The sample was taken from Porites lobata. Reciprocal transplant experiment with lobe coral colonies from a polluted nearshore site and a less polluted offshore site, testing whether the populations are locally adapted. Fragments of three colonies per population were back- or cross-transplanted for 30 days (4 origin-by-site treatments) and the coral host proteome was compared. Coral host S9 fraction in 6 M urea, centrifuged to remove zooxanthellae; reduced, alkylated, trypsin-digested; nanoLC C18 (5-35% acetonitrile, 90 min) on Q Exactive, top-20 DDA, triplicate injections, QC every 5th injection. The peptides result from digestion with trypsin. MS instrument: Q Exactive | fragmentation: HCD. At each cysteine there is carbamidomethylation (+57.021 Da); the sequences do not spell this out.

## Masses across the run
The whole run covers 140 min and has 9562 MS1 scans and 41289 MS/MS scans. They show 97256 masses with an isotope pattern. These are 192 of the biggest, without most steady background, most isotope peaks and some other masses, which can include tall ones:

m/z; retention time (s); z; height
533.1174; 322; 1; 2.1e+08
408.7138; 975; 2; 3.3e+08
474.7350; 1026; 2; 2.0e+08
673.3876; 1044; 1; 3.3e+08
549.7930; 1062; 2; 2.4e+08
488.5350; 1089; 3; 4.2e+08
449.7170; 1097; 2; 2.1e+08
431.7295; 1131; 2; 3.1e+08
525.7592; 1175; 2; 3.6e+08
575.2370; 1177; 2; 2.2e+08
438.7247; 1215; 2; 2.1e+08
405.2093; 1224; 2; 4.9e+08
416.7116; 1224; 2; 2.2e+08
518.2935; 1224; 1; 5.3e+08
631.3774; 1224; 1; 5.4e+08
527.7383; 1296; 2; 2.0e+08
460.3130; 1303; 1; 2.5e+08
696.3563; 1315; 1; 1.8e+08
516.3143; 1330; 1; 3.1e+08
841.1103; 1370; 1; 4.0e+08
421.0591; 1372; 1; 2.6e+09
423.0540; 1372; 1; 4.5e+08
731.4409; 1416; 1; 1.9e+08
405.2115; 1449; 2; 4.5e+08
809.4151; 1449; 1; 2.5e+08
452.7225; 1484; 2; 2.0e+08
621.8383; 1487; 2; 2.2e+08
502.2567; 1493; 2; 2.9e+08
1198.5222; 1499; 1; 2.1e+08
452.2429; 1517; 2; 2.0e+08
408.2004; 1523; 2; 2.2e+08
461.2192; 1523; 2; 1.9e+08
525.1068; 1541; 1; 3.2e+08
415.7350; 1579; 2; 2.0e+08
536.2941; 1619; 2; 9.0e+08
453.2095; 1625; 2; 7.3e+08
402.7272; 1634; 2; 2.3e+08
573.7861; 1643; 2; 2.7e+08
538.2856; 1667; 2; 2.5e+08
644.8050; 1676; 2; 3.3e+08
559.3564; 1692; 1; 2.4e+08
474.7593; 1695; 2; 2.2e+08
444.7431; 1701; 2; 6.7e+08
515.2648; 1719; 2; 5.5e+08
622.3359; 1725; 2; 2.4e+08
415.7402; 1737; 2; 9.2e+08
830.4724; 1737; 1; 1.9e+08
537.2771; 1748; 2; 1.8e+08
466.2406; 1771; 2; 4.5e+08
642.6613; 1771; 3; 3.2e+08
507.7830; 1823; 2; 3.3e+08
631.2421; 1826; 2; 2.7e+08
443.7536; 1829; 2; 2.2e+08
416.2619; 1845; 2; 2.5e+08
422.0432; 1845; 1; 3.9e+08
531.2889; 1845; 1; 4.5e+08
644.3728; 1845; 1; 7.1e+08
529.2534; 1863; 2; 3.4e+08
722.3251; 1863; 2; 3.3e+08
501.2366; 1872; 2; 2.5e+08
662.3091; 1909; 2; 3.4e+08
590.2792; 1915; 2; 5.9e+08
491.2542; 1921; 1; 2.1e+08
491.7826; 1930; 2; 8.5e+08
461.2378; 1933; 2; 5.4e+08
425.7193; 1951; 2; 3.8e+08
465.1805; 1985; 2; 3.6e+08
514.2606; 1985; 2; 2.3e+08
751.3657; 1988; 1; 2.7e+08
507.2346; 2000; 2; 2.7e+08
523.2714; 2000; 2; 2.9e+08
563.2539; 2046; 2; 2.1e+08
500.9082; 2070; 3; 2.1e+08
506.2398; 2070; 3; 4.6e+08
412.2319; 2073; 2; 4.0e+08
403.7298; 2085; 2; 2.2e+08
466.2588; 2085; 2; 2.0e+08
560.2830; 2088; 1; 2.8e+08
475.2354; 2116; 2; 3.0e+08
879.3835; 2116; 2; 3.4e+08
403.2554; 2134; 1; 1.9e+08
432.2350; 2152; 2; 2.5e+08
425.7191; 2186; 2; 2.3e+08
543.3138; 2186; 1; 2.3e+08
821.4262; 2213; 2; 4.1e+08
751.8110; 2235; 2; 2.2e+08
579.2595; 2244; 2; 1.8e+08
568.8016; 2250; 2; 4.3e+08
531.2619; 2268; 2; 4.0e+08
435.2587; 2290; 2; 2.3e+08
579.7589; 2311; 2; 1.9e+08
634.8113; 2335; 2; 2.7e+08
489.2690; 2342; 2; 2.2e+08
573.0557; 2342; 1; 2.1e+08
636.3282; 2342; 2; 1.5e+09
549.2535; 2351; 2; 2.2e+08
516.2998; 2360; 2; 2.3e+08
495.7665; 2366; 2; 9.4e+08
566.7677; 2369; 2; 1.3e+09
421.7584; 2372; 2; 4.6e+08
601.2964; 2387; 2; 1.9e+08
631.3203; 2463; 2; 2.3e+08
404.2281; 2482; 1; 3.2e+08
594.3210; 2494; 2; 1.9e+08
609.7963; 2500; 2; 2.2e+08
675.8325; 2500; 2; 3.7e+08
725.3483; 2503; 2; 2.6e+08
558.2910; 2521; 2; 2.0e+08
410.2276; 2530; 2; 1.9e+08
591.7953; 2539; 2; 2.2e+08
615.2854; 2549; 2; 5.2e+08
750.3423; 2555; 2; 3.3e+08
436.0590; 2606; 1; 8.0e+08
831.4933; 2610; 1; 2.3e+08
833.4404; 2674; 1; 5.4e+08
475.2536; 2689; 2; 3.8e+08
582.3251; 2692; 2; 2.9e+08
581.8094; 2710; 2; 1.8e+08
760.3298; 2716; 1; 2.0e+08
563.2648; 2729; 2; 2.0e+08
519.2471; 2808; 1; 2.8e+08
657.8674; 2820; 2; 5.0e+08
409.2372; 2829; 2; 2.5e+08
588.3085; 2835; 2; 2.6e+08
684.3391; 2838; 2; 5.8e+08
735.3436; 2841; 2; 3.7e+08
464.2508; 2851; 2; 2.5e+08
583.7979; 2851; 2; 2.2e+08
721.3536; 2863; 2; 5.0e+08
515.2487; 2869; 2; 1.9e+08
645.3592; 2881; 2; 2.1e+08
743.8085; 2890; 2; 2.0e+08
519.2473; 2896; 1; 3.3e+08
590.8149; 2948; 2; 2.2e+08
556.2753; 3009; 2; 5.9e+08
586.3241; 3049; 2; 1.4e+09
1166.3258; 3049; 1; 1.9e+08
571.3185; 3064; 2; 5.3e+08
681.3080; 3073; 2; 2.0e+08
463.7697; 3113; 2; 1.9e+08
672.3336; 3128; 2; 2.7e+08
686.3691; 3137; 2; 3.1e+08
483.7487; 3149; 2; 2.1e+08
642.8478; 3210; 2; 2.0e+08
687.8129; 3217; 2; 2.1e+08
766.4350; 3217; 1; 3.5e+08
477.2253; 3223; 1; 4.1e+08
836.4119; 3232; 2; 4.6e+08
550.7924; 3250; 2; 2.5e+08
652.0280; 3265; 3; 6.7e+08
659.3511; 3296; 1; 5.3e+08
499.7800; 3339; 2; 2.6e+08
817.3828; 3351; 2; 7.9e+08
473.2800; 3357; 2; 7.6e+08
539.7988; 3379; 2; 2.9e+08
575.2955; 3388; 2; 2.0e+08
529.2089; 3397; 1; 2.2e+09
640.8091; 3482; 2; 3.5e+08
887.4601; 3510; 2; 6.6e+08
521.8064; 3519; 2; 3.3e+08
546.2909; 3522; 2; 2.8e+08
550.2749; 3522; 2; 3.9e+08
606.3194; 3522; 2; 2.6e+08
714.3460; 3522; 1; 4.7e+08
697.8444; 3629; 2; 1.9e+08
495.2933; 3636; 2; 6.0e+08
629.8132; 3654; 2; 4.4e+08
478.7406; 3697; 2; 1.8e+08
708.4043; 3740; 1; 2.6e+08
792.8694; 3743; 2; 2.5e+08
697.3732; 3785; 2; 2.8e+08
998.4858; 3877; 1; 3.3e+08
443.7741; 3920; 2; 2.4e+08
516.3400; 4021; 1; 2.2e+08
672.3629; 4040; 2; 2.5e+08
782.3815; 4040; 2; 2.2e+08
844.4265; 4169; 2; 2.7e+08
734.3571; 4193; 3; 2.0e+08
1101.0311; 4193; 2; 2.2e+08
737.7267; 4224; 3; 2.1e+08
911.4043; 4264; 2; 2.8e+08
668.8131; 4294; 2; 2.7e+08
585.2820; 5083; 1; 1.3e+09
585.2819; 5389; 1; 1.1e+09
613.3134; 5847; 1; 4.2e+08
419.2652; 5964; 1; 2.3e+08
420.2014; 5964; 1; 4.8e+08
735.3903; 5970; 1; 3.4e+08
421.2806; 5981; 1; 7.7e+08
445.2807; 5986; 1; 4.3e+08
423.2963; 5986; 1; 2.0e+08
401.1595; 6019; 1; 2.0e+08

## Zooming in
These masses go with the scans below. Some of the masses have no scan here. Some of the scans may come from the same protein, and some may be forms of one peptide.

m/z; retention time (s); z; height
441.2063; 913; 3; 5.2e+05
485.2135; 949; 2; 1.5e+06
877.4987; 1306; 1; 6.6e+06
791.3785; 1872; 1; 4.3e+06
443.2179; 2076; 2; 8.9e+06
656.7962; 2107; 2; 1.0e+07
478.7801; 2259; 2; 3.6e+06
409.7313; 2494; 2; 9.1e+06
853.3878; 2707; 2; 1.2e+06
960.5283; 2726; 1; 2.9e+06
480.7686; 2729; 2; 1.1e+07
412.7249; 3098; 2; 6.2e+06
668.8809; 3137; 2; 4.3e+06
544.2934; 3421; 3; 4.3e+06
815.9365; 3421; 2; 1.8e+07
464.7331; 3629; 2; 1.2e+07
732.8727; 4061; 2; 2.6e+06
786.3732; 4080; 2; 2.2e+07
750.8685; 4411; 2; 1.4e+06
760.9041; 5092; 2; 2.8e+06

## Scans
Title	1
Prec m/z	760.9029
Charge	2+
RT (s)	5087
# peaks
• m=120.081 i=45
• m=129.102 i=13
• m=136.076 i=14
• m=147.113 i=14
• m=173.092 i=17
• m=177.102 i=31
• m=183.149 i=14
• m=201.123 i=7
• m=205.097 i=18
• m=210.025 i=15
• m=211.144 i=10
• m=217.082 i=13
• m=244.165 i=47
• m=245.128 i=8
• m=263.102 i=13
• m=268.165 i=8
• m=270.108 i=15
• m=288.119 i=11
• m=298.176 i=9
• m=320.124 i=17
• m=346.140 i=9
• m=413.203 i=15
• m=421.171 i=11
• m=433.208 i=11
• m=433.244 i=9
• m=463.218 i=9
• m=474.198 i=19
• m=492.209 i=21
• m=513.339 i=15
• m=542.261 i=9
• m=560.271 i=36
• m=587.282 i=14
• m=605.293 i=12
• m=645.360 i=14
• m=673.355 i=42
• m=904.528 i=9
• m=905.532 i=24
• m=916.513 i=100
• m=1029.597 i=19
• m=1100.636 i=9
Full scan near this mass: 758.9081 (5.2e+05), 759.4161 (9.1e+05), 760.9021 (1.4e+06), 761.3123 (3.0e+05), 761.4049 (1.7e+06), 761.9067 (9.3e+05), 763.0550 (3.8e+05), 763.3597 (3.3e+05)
Interpretation: GFDTALPISDFIPK 99%
From: oxaloacetate tautomerase (PLOB_00032014, A0ABN8NXC4)
Assigned peaks: y8 (916.513), y2 (244.165), imm(F) (120.081), internal PISDFI (673.355), internal PISDF (560.271), a2 (177.102), b5 (492.209), y9 (1029.597), b5-18 (474.198), b2 (205.097), internal TA (173.092), b3 (320.124), internal PISD (413.203), internal DTA-18 (270.108), y1 (147.113), b6-18 (587.282), internal LP-28 (183.149), internal FD (263.102), internal DT (217.082), y1-18 (129.102), b6 (605.293), b4 (421.171), internal DTA (288.119), internal LP (211.144), y10 (1100.636), internal PIS (298.176), internal ISDF (463.218), internal IS (201.123)

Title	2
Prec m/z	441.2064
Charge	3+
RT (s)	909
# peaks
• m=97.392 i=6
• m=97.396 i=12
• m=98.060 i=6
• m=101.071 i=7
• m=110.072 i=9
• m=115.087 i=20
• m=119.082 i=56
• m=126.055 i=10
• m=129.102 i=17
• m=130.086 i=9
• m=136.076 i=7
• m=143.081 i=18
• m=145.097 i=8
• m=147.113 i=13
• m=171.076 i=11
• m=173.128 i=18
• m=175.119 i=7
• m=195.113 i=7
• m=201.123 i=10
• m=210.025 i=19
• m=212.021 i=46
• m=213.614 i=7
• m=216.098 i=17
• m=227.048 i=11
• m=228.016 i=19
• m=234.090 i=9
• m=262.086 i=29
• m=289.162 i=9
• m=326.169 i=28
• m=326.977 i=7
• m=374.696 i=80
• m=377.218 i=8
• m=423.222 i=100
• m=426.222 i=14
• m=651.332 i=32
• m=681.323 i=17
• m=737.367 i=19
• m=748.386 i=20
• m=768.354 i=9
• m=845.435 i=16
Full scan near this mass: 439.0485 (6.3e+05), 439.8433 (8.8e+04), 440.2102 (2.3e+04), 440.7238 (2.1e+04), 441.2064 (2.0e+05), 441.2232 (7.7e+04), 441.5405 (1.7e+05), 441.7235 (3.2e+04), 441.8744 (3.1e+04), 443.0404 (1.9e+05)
Interpretation: TCTNPPPQHGGR 95%
From: TB domain-containing protein (PLOB_00000671, A0ABN8N6L8)
Assigned peaks: y8^2+ (423.222), y7^2+ (374.696), y6 (651.332), b2 (262.086), y6^2+ (326.169), y7 (748.386), internal TN (216.098), y8 (845.435), y4 (426.222), y3 (289.162), a2 (234.090), imm(H) (110.072), internal PP (195.113), y4^2+ (213.614), imm(Q) (101.071), y1 (175.119)

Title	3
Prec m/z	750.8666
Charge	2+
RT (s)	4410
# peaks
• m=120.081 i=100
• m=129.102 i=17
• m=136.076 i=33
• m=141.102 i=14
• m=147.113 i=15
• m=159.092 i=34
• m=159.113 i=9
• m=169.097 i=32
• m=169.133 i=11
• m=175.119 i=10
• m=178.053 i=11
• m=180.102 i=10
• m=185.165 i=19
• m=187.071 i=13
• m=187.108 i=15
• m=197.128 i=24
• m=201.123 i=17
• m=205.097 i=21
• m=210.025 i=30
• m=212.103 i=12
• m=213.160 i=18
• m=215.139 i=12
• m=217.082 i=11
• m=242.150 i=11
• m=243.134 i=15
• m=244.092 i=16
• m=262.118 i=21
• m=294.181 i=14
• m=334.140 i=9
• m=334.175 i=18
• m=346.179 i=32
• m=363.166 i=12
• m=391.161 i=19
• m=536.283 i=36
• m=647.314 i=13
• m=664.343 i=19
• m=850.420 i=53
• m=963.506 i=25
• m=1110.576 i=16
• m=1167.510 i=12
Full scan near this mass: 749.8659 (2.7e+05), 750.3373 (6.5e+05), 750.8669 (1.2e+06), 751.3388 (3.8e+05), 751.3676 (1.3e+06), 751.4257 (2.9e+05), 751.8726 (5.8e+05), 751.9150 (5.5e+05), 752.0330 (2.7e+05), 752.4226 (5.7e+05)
Interpretation: FGGEFLWQGGQFK 99%
From: Vacuolar protein sorting-associated protein TDA6 (PLOB_00001177, A0ABN8Q270)
Assigned peaks: imm(F) (120.081), y7 (850.420), y5 (536.283), imm(W) (159.092), y8 (963.506), b2 (205.097), b3 (262.118), b4 (391.161), y6 (664.343), y1-18 (129.102), y9 (1110.576), internal GGE (244.092), y1 (147.113), y2 (294.181), y6-17 (647.314), internal GE (187.071), a4 (363.166), internal GEF (334.140)

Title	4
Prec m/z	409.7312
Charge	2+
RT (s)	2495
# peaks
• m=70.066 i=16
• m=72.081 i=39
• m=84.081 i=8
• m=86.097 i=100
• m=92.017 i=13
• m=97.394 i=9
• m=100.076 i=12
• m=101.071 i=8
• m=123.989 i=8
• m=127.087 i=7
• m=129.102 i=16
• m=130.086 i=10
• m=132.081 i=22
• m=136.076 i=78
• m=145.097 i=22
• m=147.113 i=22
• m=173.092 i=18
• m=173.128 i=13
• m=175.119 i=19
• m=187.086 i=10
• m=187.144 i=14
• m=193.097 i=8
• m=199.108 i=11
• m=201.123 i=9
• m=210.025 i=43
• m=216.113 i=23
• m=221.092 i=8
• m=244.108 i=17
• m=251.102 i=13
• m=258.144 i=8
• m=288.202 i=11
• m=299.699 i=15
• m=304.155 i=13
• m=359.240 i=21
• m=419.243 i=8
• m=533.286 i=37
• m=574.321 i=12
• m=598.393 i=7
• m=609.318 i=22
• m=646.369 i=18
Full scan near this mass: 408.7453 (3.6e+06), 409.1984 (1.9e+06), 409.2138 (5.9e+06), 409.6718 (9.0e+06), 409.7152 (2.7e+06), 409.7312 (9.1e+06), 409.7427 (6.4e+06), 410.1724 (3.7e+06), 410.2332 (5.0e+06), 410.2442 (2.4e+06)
Interpretation: ATINMLR 90%
From: 60S ribosomal protein L7 (PLOB_00029820, A0ABN8NUU0)
Assigned peaks: imm(L/I) (86.097), y4 (533.286), a2 (145.097), y1 (175.119), y5 (646.369), b2 (173.092), y2 (288.202), y3 (419.243)

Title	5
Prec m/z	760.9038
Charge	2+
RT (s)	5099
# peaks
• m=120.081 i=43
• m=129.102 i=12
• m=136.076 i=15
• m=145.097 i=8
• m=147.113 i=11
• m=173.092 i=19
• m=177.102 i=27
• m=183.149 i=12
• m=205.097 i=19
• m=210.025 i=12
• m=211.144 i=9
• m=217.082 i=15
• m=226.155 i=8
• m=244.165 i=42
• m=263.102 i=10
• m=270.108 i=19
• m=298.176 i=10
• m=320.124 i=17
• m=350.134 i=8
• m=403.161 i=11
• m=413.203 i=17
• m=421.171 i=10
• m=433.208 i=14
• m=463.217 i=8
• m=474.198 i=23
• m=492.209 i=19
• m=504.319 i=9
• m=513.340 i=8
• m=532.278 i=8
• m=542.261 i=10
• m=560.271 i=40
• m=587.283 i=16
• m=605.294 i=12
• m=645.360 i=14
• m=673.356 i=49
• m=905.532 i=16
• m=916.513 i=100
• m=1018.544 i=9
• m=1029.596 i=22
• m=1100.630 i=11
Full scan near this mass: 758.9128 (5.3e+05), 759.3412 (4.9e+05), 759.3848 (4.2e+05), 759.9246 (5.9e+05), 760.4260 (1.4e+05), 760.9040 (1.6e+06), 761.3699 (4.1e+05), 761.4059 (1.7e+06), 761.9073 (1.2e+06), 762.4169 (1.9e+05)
Same precursor as scan 1 and at about the same time. Recurring here: that scan's b4, b5, b6, y1, y2, y8, y9 and y10.
Interpretation: GFDTALPISDFIPK 99%
From: oxaloacetate tautomerase (PLOB_00032014, A0ABN8NXC4)
Assigned peaks: y8 (916.513), internal PISDFI (673.356), imm(F) (120.081), y2 (244.165), internal PISDF (560.271), a2 (177.102), b5-18 (474.198), y9 (1029.596), internal TA (173.092), b5 (492.209), b2 (205.097), internal PISD (413.203), b3 (320.124), b6-18 (587.283), internal DT (217.082), b6 (605.294), internal LP-28 (183.149), y1-18 (129.102), y10 (1100.630), b4-18 (403.161), y1 (147.113), b4 (421.171), internal FD (263.102), internal PIS (298.176), internal LP (211.144), y4 (504.319), y2-18 (226.155), internal ISDF (463.217), internal SDF (350.134), internal TA-28 (145.097)

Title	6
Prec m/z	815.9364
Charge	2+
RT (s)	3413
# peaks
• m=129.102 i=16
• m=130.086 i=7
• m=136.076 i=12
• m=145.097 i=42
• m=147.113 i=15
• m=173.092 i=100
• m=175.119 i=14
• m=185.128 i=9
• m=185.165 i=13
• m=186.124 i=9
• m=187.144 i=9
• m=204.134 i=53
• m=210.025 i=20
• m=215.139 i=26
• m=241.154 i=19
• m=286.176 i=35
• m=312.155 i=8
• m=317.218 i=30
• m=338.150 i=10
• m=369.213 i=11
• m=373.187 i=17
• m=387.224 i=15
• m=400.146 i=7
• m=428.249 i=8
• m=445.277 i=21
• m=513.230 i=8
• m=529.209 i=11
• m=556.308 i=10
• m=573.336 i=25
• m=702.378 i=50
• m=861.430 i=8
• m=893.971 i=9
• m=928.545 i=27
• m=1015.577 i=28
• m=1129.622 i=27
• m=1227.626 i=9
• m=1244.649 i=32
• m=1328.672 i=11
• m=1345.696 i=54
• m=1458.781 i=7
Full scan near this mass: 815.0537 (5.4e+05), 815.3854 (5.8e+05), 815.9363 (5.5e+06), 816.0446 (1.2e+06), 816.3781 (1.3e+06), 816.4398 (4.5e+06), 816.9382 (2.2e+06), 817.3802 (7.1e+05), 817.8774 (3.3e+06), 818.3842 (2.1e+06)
Interpretation: TAITDNSIIEQQLGK 99%
From: 60S ribosomal protein L7 (PLOB_00029820, A0ABN8NUU0)
Assigned peaks: b2 (173.092), y12 (1345.696), y2 (204.134), y6 (702.378), a2 (145.097), b3 (286.176), y11 (1244.649), y3 (317.218), y9 (1015.577), y8 (928.545), y10 (1129.622), internal IT (215.139), y5 (573.336), y4 (445.277), y1-18 (129.102), y1 (147.113), b4 (387.224), b4-18 (369.213), y12-17 (1328.672), y5-17 (556.308), internal IT-28 (187.144), y2-18 (186.124), internal AI (185.128), y11-17 (1227.626), y4-17 (428.249), y13 (1458.781), y1-17 (130.086)

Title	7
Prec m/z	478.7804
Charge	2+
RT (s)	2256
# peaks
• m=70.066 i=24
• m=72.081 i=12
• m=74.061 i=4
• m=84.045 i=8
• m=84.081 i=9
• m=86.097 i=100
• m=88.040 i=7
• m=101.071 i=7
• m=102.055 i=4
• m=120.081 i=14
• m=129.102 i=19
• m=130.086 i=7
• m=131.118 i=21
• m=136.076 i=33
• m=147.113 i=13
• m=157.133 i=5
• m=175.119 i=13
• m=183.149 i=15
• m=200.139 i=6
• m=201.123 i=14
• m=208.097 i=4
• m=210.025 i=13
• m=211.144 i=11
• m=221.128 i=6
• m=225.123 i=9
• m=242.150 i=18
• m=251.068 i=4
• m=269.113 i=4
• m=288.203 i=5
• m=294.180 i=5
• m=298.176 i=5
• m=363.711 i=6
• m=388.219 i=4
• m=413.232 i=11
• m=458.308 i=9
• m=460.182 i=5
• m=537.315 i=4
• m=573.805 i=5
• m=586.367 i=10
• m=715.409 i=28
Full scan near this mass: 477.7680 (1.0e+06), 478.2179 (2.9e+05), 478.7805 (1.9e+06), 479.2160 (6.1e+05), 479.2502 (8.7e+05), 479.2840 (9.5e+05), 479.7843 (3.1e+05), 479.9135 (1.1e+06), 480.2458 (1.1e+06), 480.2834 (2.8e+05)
Interpretation: LQEQGLIR 99%
From: NADP-dependent oxidoreductase domain-containing protein (PLOB_00028557, A0ABN8RVC9)
Assigned peaks: imm(L/I) (86.097), y6 (715.409), b2 (242.150), y1 (175.119), y7-18^2+ (413.232), y5 (586.367), b2-17 (225.123), y4 (458.308), imm(E-18) (84.045), imm(Q) (101.071), y2 (288.203), imm(E) (102.055)

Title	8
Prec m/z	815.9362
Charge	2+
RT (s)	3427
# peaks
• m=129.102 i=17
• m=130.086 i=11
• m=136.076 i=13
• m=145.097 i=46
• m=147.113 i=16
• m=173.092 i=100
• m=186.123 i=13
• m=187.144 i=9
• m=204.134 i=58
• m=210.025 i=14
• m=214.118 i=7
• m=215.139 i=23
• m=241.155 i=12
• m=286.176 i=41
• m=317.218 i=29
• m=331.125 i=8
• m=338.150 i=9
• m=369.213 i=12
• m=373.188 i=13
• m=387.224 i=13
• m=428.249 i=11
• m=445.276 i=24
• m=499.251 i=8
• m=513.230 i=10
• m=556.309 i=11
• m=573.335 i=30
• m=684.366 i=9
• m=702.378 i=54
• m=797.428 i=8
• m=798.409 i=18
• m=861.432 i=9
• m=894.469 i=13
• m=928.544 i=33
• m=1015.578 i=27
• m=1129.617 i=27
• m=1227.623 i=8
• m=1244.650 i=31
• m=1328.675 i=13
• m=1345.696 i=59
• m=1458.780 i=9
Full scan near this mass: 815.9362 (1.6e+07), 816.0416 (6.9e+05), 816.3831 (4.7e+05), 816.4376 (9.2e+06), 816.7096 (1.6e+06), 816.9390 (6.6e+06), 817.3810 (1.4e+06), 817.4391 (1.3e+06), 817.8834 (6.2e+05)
The same precursor as scan 6 and at about the same time. Recurring here: that scan's y5, y6, y8, y9, y10, y11, y12 and y13.
Interpretation: TAITDNSIIEQQLGK 99%
From: 60S ribosomal protein L7 (PLOB_00029820, A0ABN8NUU0)
Assigned peaks: b2 (173.092), y12 (1345.696), y2 (204.134), y6 (702.378), a2 (145.097), b3 (286.176), y8 (928.544), y11 (1244.650), y5 (573.335), y3 (317.218), y9 (1015.578), y10 (1129.617), y4 (445.276), internal IT (215.139), y1-18 (129.102), y1 (147.113), b4 (387.224), y2-18 (186.123), y12-17 (1328.675), b4-18 (369.213), y4-17 (428.249), y5-17 (556.309), y1-17 (130.086), internal IT-28 (187.144), y13 (1458.780), y6-18 (684.366), internal TDN (331.125), internal IEQQ (499.251), y11-17 (1227.623)

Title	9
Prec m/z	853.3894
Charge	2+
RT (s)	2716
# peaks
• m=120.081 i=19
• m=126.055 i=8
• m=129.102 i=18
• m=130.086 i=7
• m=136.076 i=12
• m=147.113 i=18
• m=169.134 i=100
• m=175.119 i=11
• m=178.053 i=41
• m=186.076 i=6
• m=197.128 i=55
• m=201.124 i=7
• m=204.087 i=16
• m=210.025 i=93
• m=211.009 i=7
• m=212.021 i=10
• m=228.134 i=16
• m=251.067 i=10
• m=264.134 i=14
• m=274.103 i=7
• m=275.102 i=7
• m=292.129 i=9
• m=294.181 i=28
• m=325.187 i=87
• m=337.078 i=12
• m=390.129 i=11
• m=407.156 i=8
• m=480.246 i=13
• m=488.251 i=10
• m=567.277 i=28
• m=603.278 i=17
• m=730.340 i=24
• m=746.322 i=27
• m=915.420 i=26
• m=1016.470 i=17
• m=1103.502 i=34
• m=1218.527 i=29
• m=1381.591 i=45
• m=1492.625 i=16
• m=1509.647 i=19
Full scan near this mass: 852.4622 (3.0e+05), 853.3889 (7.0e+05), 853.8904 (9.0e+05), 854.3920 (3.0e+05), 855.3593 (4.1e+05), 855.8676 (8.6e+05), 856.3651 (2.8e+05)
Interpretation: PVQYDSTGQYSGEFK 99%
From: Vacuolar protein sorting-associated protein TDA6 (PLOB_00001177, A0ABN8Q270)
Assigned peaks: a2 (169.134), b3 (325.187), b2 (197.128), y12 (1381.591), y10 (1103.502), y11 (1218.527), y2 (294.181), y5 (567.277), y13-18^2+ (746.322), y8 (915.420), y6 (730.340), y13 (1509.647), imm(F) (120.081), y1 (147.113), y1-18 (129.102), y9 (1016.470), b5 (603.278), internal VQ (228.134), y13-17 (1492.625), internal QY-28 (264.134), y4 (480.246), imm(Y) (136.076), b4 (488.251), internal QY (292.129), internal QYD (407.156), y1-17 (130.086), internal SGE (274.103)

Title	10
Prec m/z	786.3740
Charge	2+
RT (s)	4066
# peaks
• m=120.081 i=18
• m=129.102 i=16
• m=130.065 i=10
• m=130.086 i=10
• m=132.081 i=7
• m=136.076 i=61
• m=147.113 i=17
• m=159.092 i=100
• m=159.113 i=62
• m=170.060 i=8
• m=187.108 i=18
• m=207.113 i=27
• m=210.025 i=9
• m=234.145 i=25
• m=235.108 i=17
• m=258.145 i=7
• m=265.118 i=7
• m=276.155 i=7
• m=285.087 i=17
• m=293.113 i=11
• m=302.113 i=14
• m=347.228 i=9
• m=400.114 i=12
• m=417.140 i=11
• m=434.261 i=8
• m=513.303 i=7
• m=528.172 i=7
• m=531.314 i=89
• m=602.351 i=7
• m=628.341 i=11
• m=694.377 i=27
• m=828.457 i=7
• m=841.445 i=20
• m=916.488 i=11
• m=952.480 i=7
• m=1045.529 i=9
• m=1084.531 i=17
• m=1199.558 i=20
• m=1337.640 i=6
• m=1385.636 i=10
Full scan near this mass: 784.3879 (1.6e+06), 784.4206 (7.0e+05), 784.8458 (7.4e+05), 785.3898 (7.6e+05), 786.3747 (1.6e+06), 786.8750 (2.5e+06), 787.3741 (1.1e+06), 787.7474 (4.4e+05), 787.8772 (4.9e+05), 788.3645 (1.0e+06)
Interpretation: AYYEEWQNLVEK 95%
From: UspA domain-containing protein (PLOB_00049921, A0ABN8Q342)
Assigned peaks: imm(W) (159.092), imm(Y) (136.076), a2 (207.113), b2 (235.108), y1 (147.113), y1-18 (129.102), y7 (916.488), y1-17 (130.086), y8 (1045.529), y2-18 (258.145), y5 (602.351), y2 (276.155), y10 (1337.640)

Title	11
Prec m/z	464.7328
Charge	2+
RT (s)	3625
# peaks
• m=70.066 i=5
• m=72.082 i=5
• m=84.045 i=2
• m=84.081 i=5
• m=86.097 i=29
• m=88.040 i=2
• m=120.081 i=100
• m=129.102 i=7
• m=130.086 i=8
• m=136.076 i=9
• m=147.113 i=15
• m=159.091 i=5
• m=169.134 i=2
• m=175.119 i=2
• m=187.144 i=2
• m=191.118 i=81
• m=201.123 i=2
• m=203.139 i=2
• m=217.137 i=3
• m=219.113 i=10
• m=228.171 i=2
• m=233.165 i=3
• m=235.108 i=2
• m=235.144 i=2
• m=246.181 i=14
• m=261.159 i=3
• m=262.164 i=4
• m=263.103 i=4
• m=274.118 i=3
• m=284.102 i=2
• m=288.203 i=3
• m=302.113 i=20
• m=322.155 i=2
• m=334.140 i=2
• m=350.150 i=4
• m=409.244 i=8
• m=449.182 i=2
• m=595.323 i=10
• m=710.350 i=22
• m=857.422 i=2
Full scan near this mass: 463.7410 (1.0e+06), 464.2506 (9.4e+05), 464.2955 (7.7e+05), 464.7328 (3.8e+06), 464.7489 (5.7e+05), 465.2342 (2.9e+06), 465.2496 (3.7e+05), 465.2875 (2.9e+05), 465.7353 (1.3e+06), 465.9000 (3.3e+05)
Interpretation: AFDWYVK 99%
From: UspA domain-containing protein (PLOB_00049921, A0ABN8Q342)
Assigned peaks: imm(F) (120.081), a2 (191.118), y5 (710.350), internal DW (302.113), y1 (147.113), y2 (246.181), b2 (219.113), y4 (595.323), imm(Y) (136.076), y1-17 (130.086), y3 (409.244), y1-18 (129.102), imm(V) (72.082), imm(W) (159.091), imm(K-17) (84.081), internal FD (263.103), internal WY (350.150), internal DW-28 (274.118), b3 (334.140), y6 (857.422), internal FDW (449.182), internal FD-28 (235.108), y2-18 (228.171), imm(D) (88.040), internal WY-28 (322.155)

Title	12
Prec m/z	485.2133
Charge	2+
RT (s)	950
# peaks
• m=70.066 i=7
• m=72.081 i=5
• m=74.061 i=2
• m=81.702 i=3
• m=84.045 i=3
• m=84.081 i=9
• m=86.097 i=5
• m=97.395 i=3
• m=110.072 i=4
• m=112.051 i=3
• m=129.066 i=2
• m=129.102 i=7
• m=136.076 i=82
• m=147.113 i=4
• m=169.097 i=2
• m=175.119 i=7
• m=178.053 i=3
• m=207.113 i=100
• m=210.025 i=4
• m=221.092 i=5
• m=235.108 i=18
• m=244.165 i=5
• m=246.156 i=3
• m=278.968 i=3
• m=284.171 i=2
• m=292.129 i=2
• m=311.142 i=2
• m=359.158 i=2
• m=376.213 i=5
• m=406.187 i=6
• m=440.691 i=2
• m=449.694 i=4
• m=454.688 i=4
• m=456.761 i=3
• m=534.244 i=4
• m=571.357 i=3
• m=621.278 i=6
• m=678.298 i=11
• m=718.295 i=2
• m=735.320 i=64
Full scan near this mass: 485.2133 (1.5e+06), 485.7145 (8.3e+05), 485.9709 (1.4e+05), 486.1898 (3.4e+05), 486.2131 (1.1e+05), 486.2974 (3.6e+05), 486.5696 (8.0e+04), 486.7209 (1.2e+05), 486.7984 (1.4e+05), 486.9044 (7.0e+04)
Interpretation: AYGGSQCAR 99%
From: Large ribosomal subunit protein eL34 (PLOB_00001386, A0ABN8Q5T3)
Assigned peaks: a2 (207.113), imm(Y) (136.076), y7 (735.320), b2 (235.108), y6 (678.298), y1 (175.119), y3 (406.187), y5 (621.278), internal YG (221.092), y4 (534.244), y8^2+ (449.694), y2 (246.156), imm(Q-17) (84.045), y7-17 (718.295), y7-18^2+ (359.158), y5^2+ (311.142), b3 (292.129), y8-18^2+ (440.691)

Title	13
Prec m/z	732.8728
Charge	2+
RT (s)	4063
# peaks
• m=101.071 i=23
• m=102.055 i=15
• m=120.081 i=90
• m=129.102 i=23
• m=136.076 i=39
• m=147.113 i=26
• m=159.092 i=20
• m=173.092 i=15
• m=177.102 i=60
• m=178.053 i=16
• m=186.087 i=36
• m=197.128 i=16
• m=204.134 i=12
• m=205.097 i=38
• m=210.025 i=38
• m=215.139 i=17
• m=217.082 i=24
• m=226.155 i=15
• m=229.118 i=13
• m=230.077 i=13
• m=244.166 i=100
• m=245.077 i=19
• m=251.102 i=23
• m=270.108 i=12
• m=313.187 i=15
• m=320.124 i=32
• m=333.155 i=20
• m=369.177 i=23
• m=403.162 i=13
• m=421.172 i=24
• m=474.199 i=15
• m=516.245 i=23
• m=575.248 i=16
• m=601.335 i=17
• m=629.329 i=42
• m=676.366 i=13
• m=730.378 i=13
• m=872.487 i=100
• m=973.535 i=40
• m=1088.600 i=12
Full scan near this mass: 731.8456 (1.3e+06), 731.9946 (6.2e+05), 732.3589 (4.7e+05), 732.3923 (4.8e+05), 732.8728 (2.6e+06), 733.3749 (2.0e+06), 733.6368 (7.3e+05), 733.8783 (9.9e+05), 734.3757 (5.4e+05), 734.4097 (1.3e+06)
Interpretation: GFDTATPVGDFIPK 99%
From: oxaloacetate tautomerase (PLOB_00032014, A0ABN8NXC4)
Assigned peaks: y2 (244.166), y8 (872.487), imm(F) (120.081), a2 (177.102), internal PVGDFI (629.329), y9 (973.535), b2 (205.097), b3 (320.124), y1 (147.113), internal DT (217.082), b4 (421.172), internal PVGD (369.177), y1-18 (129.102), internal PVGDF (516.245), y5-18 (601.335), internal PV (197.128), b6-18 (575.248), b5-18 (474.199), internal TA (173.092), y2-18 (226.155), b4-18 (403.162), y6 (676.366)

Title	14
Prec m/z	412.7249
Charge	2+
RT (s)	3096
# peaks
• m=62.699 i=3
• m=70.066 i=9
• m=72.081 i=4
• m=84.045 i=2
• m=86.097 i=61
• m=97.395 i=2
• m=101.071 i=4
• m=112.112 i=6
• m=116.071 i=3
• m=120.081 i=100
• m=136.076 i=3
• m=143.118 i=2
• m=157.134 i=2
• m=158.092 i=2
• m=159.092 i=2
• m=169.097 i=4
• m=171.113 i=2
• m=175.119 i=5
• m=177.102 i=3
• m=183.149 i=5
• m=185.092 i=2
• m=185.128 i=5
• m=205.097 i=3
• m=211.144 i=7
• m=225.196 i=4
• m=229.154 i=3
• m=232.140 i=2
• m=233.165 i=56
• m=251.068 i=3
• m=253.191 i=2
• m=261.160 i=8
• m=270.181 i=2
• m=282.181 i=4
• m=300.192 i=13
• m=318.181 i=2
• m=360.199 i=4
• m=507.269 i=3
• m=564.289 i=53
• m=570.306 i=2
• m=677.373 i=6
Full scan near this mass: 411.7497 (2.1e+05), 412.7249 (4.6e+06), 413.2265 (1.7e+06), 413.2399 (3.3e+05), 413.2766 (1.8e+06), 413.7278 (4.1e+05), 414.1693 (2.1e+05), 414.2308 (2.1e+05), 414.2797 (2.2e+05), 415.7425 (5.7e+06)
Interpretation: FLGFQGR 99%
From: Vacuolar protein sorting-associated protein TDA6 (PLOB_00001177, A0ABN8Q270)
Assigned peaks: imm(F) (120.081), imm(L/I) (86.097), a2 (233.165), y5 (564.289), b2 (261.160), y6 (677.373), y1 (175.119), imm(Q) (101.071), y3 (360.199), internal GF (205.097), internal GF-28 (177.102), y4 (507.269), y2 (232.140), internal LG-28 (143.118), internal LG (171.113), y1-17 (158.092), imm(Q-17) (84.045), b3 (318.181)

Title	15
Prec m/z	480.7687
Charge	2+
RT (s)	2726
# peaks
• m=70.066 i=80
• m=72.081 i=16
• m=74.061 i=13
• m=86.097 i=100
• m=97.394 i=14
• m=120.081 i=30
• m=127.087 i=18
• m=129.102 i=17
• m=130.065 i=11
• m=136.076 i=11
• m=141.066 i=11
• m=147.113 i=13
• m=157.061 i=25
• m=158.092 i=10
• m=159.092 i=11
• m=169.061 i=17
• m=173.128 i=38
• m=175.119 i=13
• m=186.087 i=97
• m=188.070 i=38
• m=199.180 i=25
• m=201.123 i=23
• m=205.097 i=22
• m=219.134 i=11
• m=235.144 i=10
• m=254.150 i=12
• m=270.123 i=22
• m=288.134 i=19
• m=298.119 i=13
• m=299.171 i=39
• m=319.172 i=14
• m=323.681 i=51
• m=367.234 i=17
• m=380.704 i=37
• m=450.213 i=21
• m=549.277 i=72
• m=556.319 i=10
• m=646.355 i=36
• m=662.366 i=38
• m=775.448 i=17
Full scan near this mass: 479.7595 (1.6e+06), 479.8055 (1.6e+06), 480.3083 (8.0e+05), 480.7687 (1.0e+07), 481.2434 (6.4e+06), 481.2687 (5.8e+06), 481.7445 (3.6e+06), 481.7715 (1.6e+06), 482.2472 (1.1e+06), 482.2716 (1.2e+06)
Interpretation: ANLIVMGSR 99%
From: UspA domain-containing protein (PLOB_00049921, A0ABN8Q342)
Assigned peaks: imm(L/I) (86.097), b2 (186.087), y5 (549.277), b3 (299.171), y6 (662.366), y4 (450.213), y7 (775.448), b2-17 (169.061), imm(V) (72.081), y3 (319.172), y1 (175.119), a2 (158.092)

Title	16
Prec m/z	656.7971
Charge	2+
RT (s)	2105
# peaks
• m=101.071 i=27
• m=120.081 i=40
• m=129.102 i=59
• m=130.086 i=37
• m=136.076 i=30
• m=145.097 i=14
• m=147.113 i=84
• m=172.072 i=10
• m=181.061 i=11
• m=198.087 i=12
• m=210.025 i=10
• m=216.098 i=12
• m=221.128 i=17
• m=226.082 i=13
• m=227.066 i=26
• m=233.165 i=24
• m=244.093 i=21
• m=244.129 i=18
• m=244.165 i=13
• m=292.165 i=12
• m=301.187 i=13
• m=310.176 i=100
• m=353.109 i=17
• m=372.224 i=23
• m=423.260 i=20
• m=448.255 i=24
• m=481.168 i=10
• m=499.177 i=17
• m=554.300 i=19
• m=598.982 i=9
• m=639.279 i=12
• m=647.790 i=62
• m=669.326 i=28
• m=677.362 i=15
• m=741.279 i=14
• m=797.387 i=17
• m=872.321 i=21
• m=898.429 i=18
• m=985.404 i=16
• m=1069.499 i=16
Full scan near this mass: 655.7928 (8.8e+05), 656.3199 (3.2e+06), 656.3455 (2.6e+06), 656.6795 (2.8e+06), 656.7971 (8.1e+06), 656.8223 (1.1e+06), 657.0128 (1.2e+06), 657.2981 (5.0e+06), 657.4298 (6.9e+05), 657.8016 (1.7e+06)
Interpretation: QDGNTQDMIYK 99%
From: oxaloacetate tautomerase (PLOB_00032014, A0ABN8NXC4)
Assigned peaks: y2 (310.176), y1 (147.113), p-18^2+ (647.790), y1-18 (129.102), y1-17 (130.086), imm(Y) (136.076), y5 (669.326), a1 (101.071), b2-17 (227.066), b2 (244.093), b8-18 (872.321), y3 (423.260), y4 (554.300), y7 (898.429), b5-17 (499.177), y6 (797.387), b9-18 (985.404), y9 (1069.499), b7-18 (741.279), b2-18 (226.082), a2 (216.098), y2-18 (292.165), internal GN (172.072)

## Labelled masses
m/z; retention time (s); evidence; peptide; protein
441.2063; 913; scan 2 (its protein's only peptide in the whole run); TCTNPPPQHGGR; TB domain-containing protein (A0ABN8N6L8) (rests on one peptide)
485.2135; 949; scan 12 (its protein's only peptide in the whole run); AYGGSQCAR; Large ribosomal subunit protein eL34 (A0ABN8Q5T3) (rests on one peptide)
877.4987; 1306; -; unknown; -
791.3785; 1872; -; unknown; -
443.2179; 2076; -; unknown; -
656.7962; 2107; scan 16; QDGNTQDMIYK; oxaloacetate tautomerase (A0ABN8NXC4)
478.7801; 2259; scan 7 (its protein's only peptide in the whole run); LQEQGLIR; NADP-dependent oxidoreductase domain-containing protein (A0ABN8RVC9) (rests on one peptide)
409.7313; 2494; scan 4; ATINMLR; 60S ribosomal protein L7 (A0ABN8NUU0)
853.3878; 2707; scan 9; PVQYDSTGQYSGEFK; Vacuolar protein sorting-associated protein TDA6 (A0ABN8Q270)
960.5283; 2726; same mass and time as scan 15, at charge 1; ANLIVMGSR; UspA domain-containing protein (A0ABN8Q342)
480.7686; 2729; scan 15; ANLIVMGSR; UspA domain-containing protein (A0ABN8Q342)
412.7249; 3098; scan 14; FLGFQGR; Vacuolar protein sorting-associated protein TDA6 (A0ABN8Q270)
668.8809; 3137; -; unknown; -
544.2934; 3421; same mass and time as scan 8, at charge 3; TAITDNSIIEQQLGK; 60S ribosomal protein L7 (A0ABN8NUU0)
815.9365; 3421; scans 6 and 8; TAITDNSIIEQQLGK; 60S ribosomal protein L7 (A0ABN8NUU0)
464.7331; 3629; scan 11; AFDWYVK; UspA domain-containing protein (A0ABN8Q342)
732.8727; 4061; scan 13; GFDTATPVGDFIPK; oxaloacetate tautomerase (A0ABN8NXC4)
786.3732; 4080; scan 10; AYYEEWQNLVEK; UspA domain-containing protein (A0ABN8Q342)
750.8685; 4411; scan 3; FGGEFLWQGGQFK; Vacuolar protein sorting-associated protein TDA6 (A0ABN8Q270)
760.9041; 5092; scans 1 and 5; GFDTALPISDFIPK; oxaloacetate tautomerase (A0ABN8NXC4)

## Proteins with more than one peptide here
- Scans 1, 5, 13 and 16: 3 peptides of oxaloacetate tautomerase (PLOB_00032014, A0ABN8NXC4). These scans cover residues 125-138, 159-169 and 348-361 of its 444 residues.
- Scans 3, 9 and 14: 3 peptides of Vacuolar protein sorting-associated protein TDA6 (PLOB_00001177, A0ABN8Q270). These scans cover residues 209-221 and 282-303 of its 341 residues.
- Scans 4, 6 and 8: 2 peptides of 60S ribosomal protein L7 (PLOB_00029820, A0ABN8NUU0). These scans cover residues 122-128 and 161-175 of its 242 residues.
- Scans 10, 11 and 15: 3 peptides of UspA domain-containing protein (PLOB_00049921, A0ABN8Q342). These scans cover residues 24-30, 60-71 and 119-127 of its 168 residues.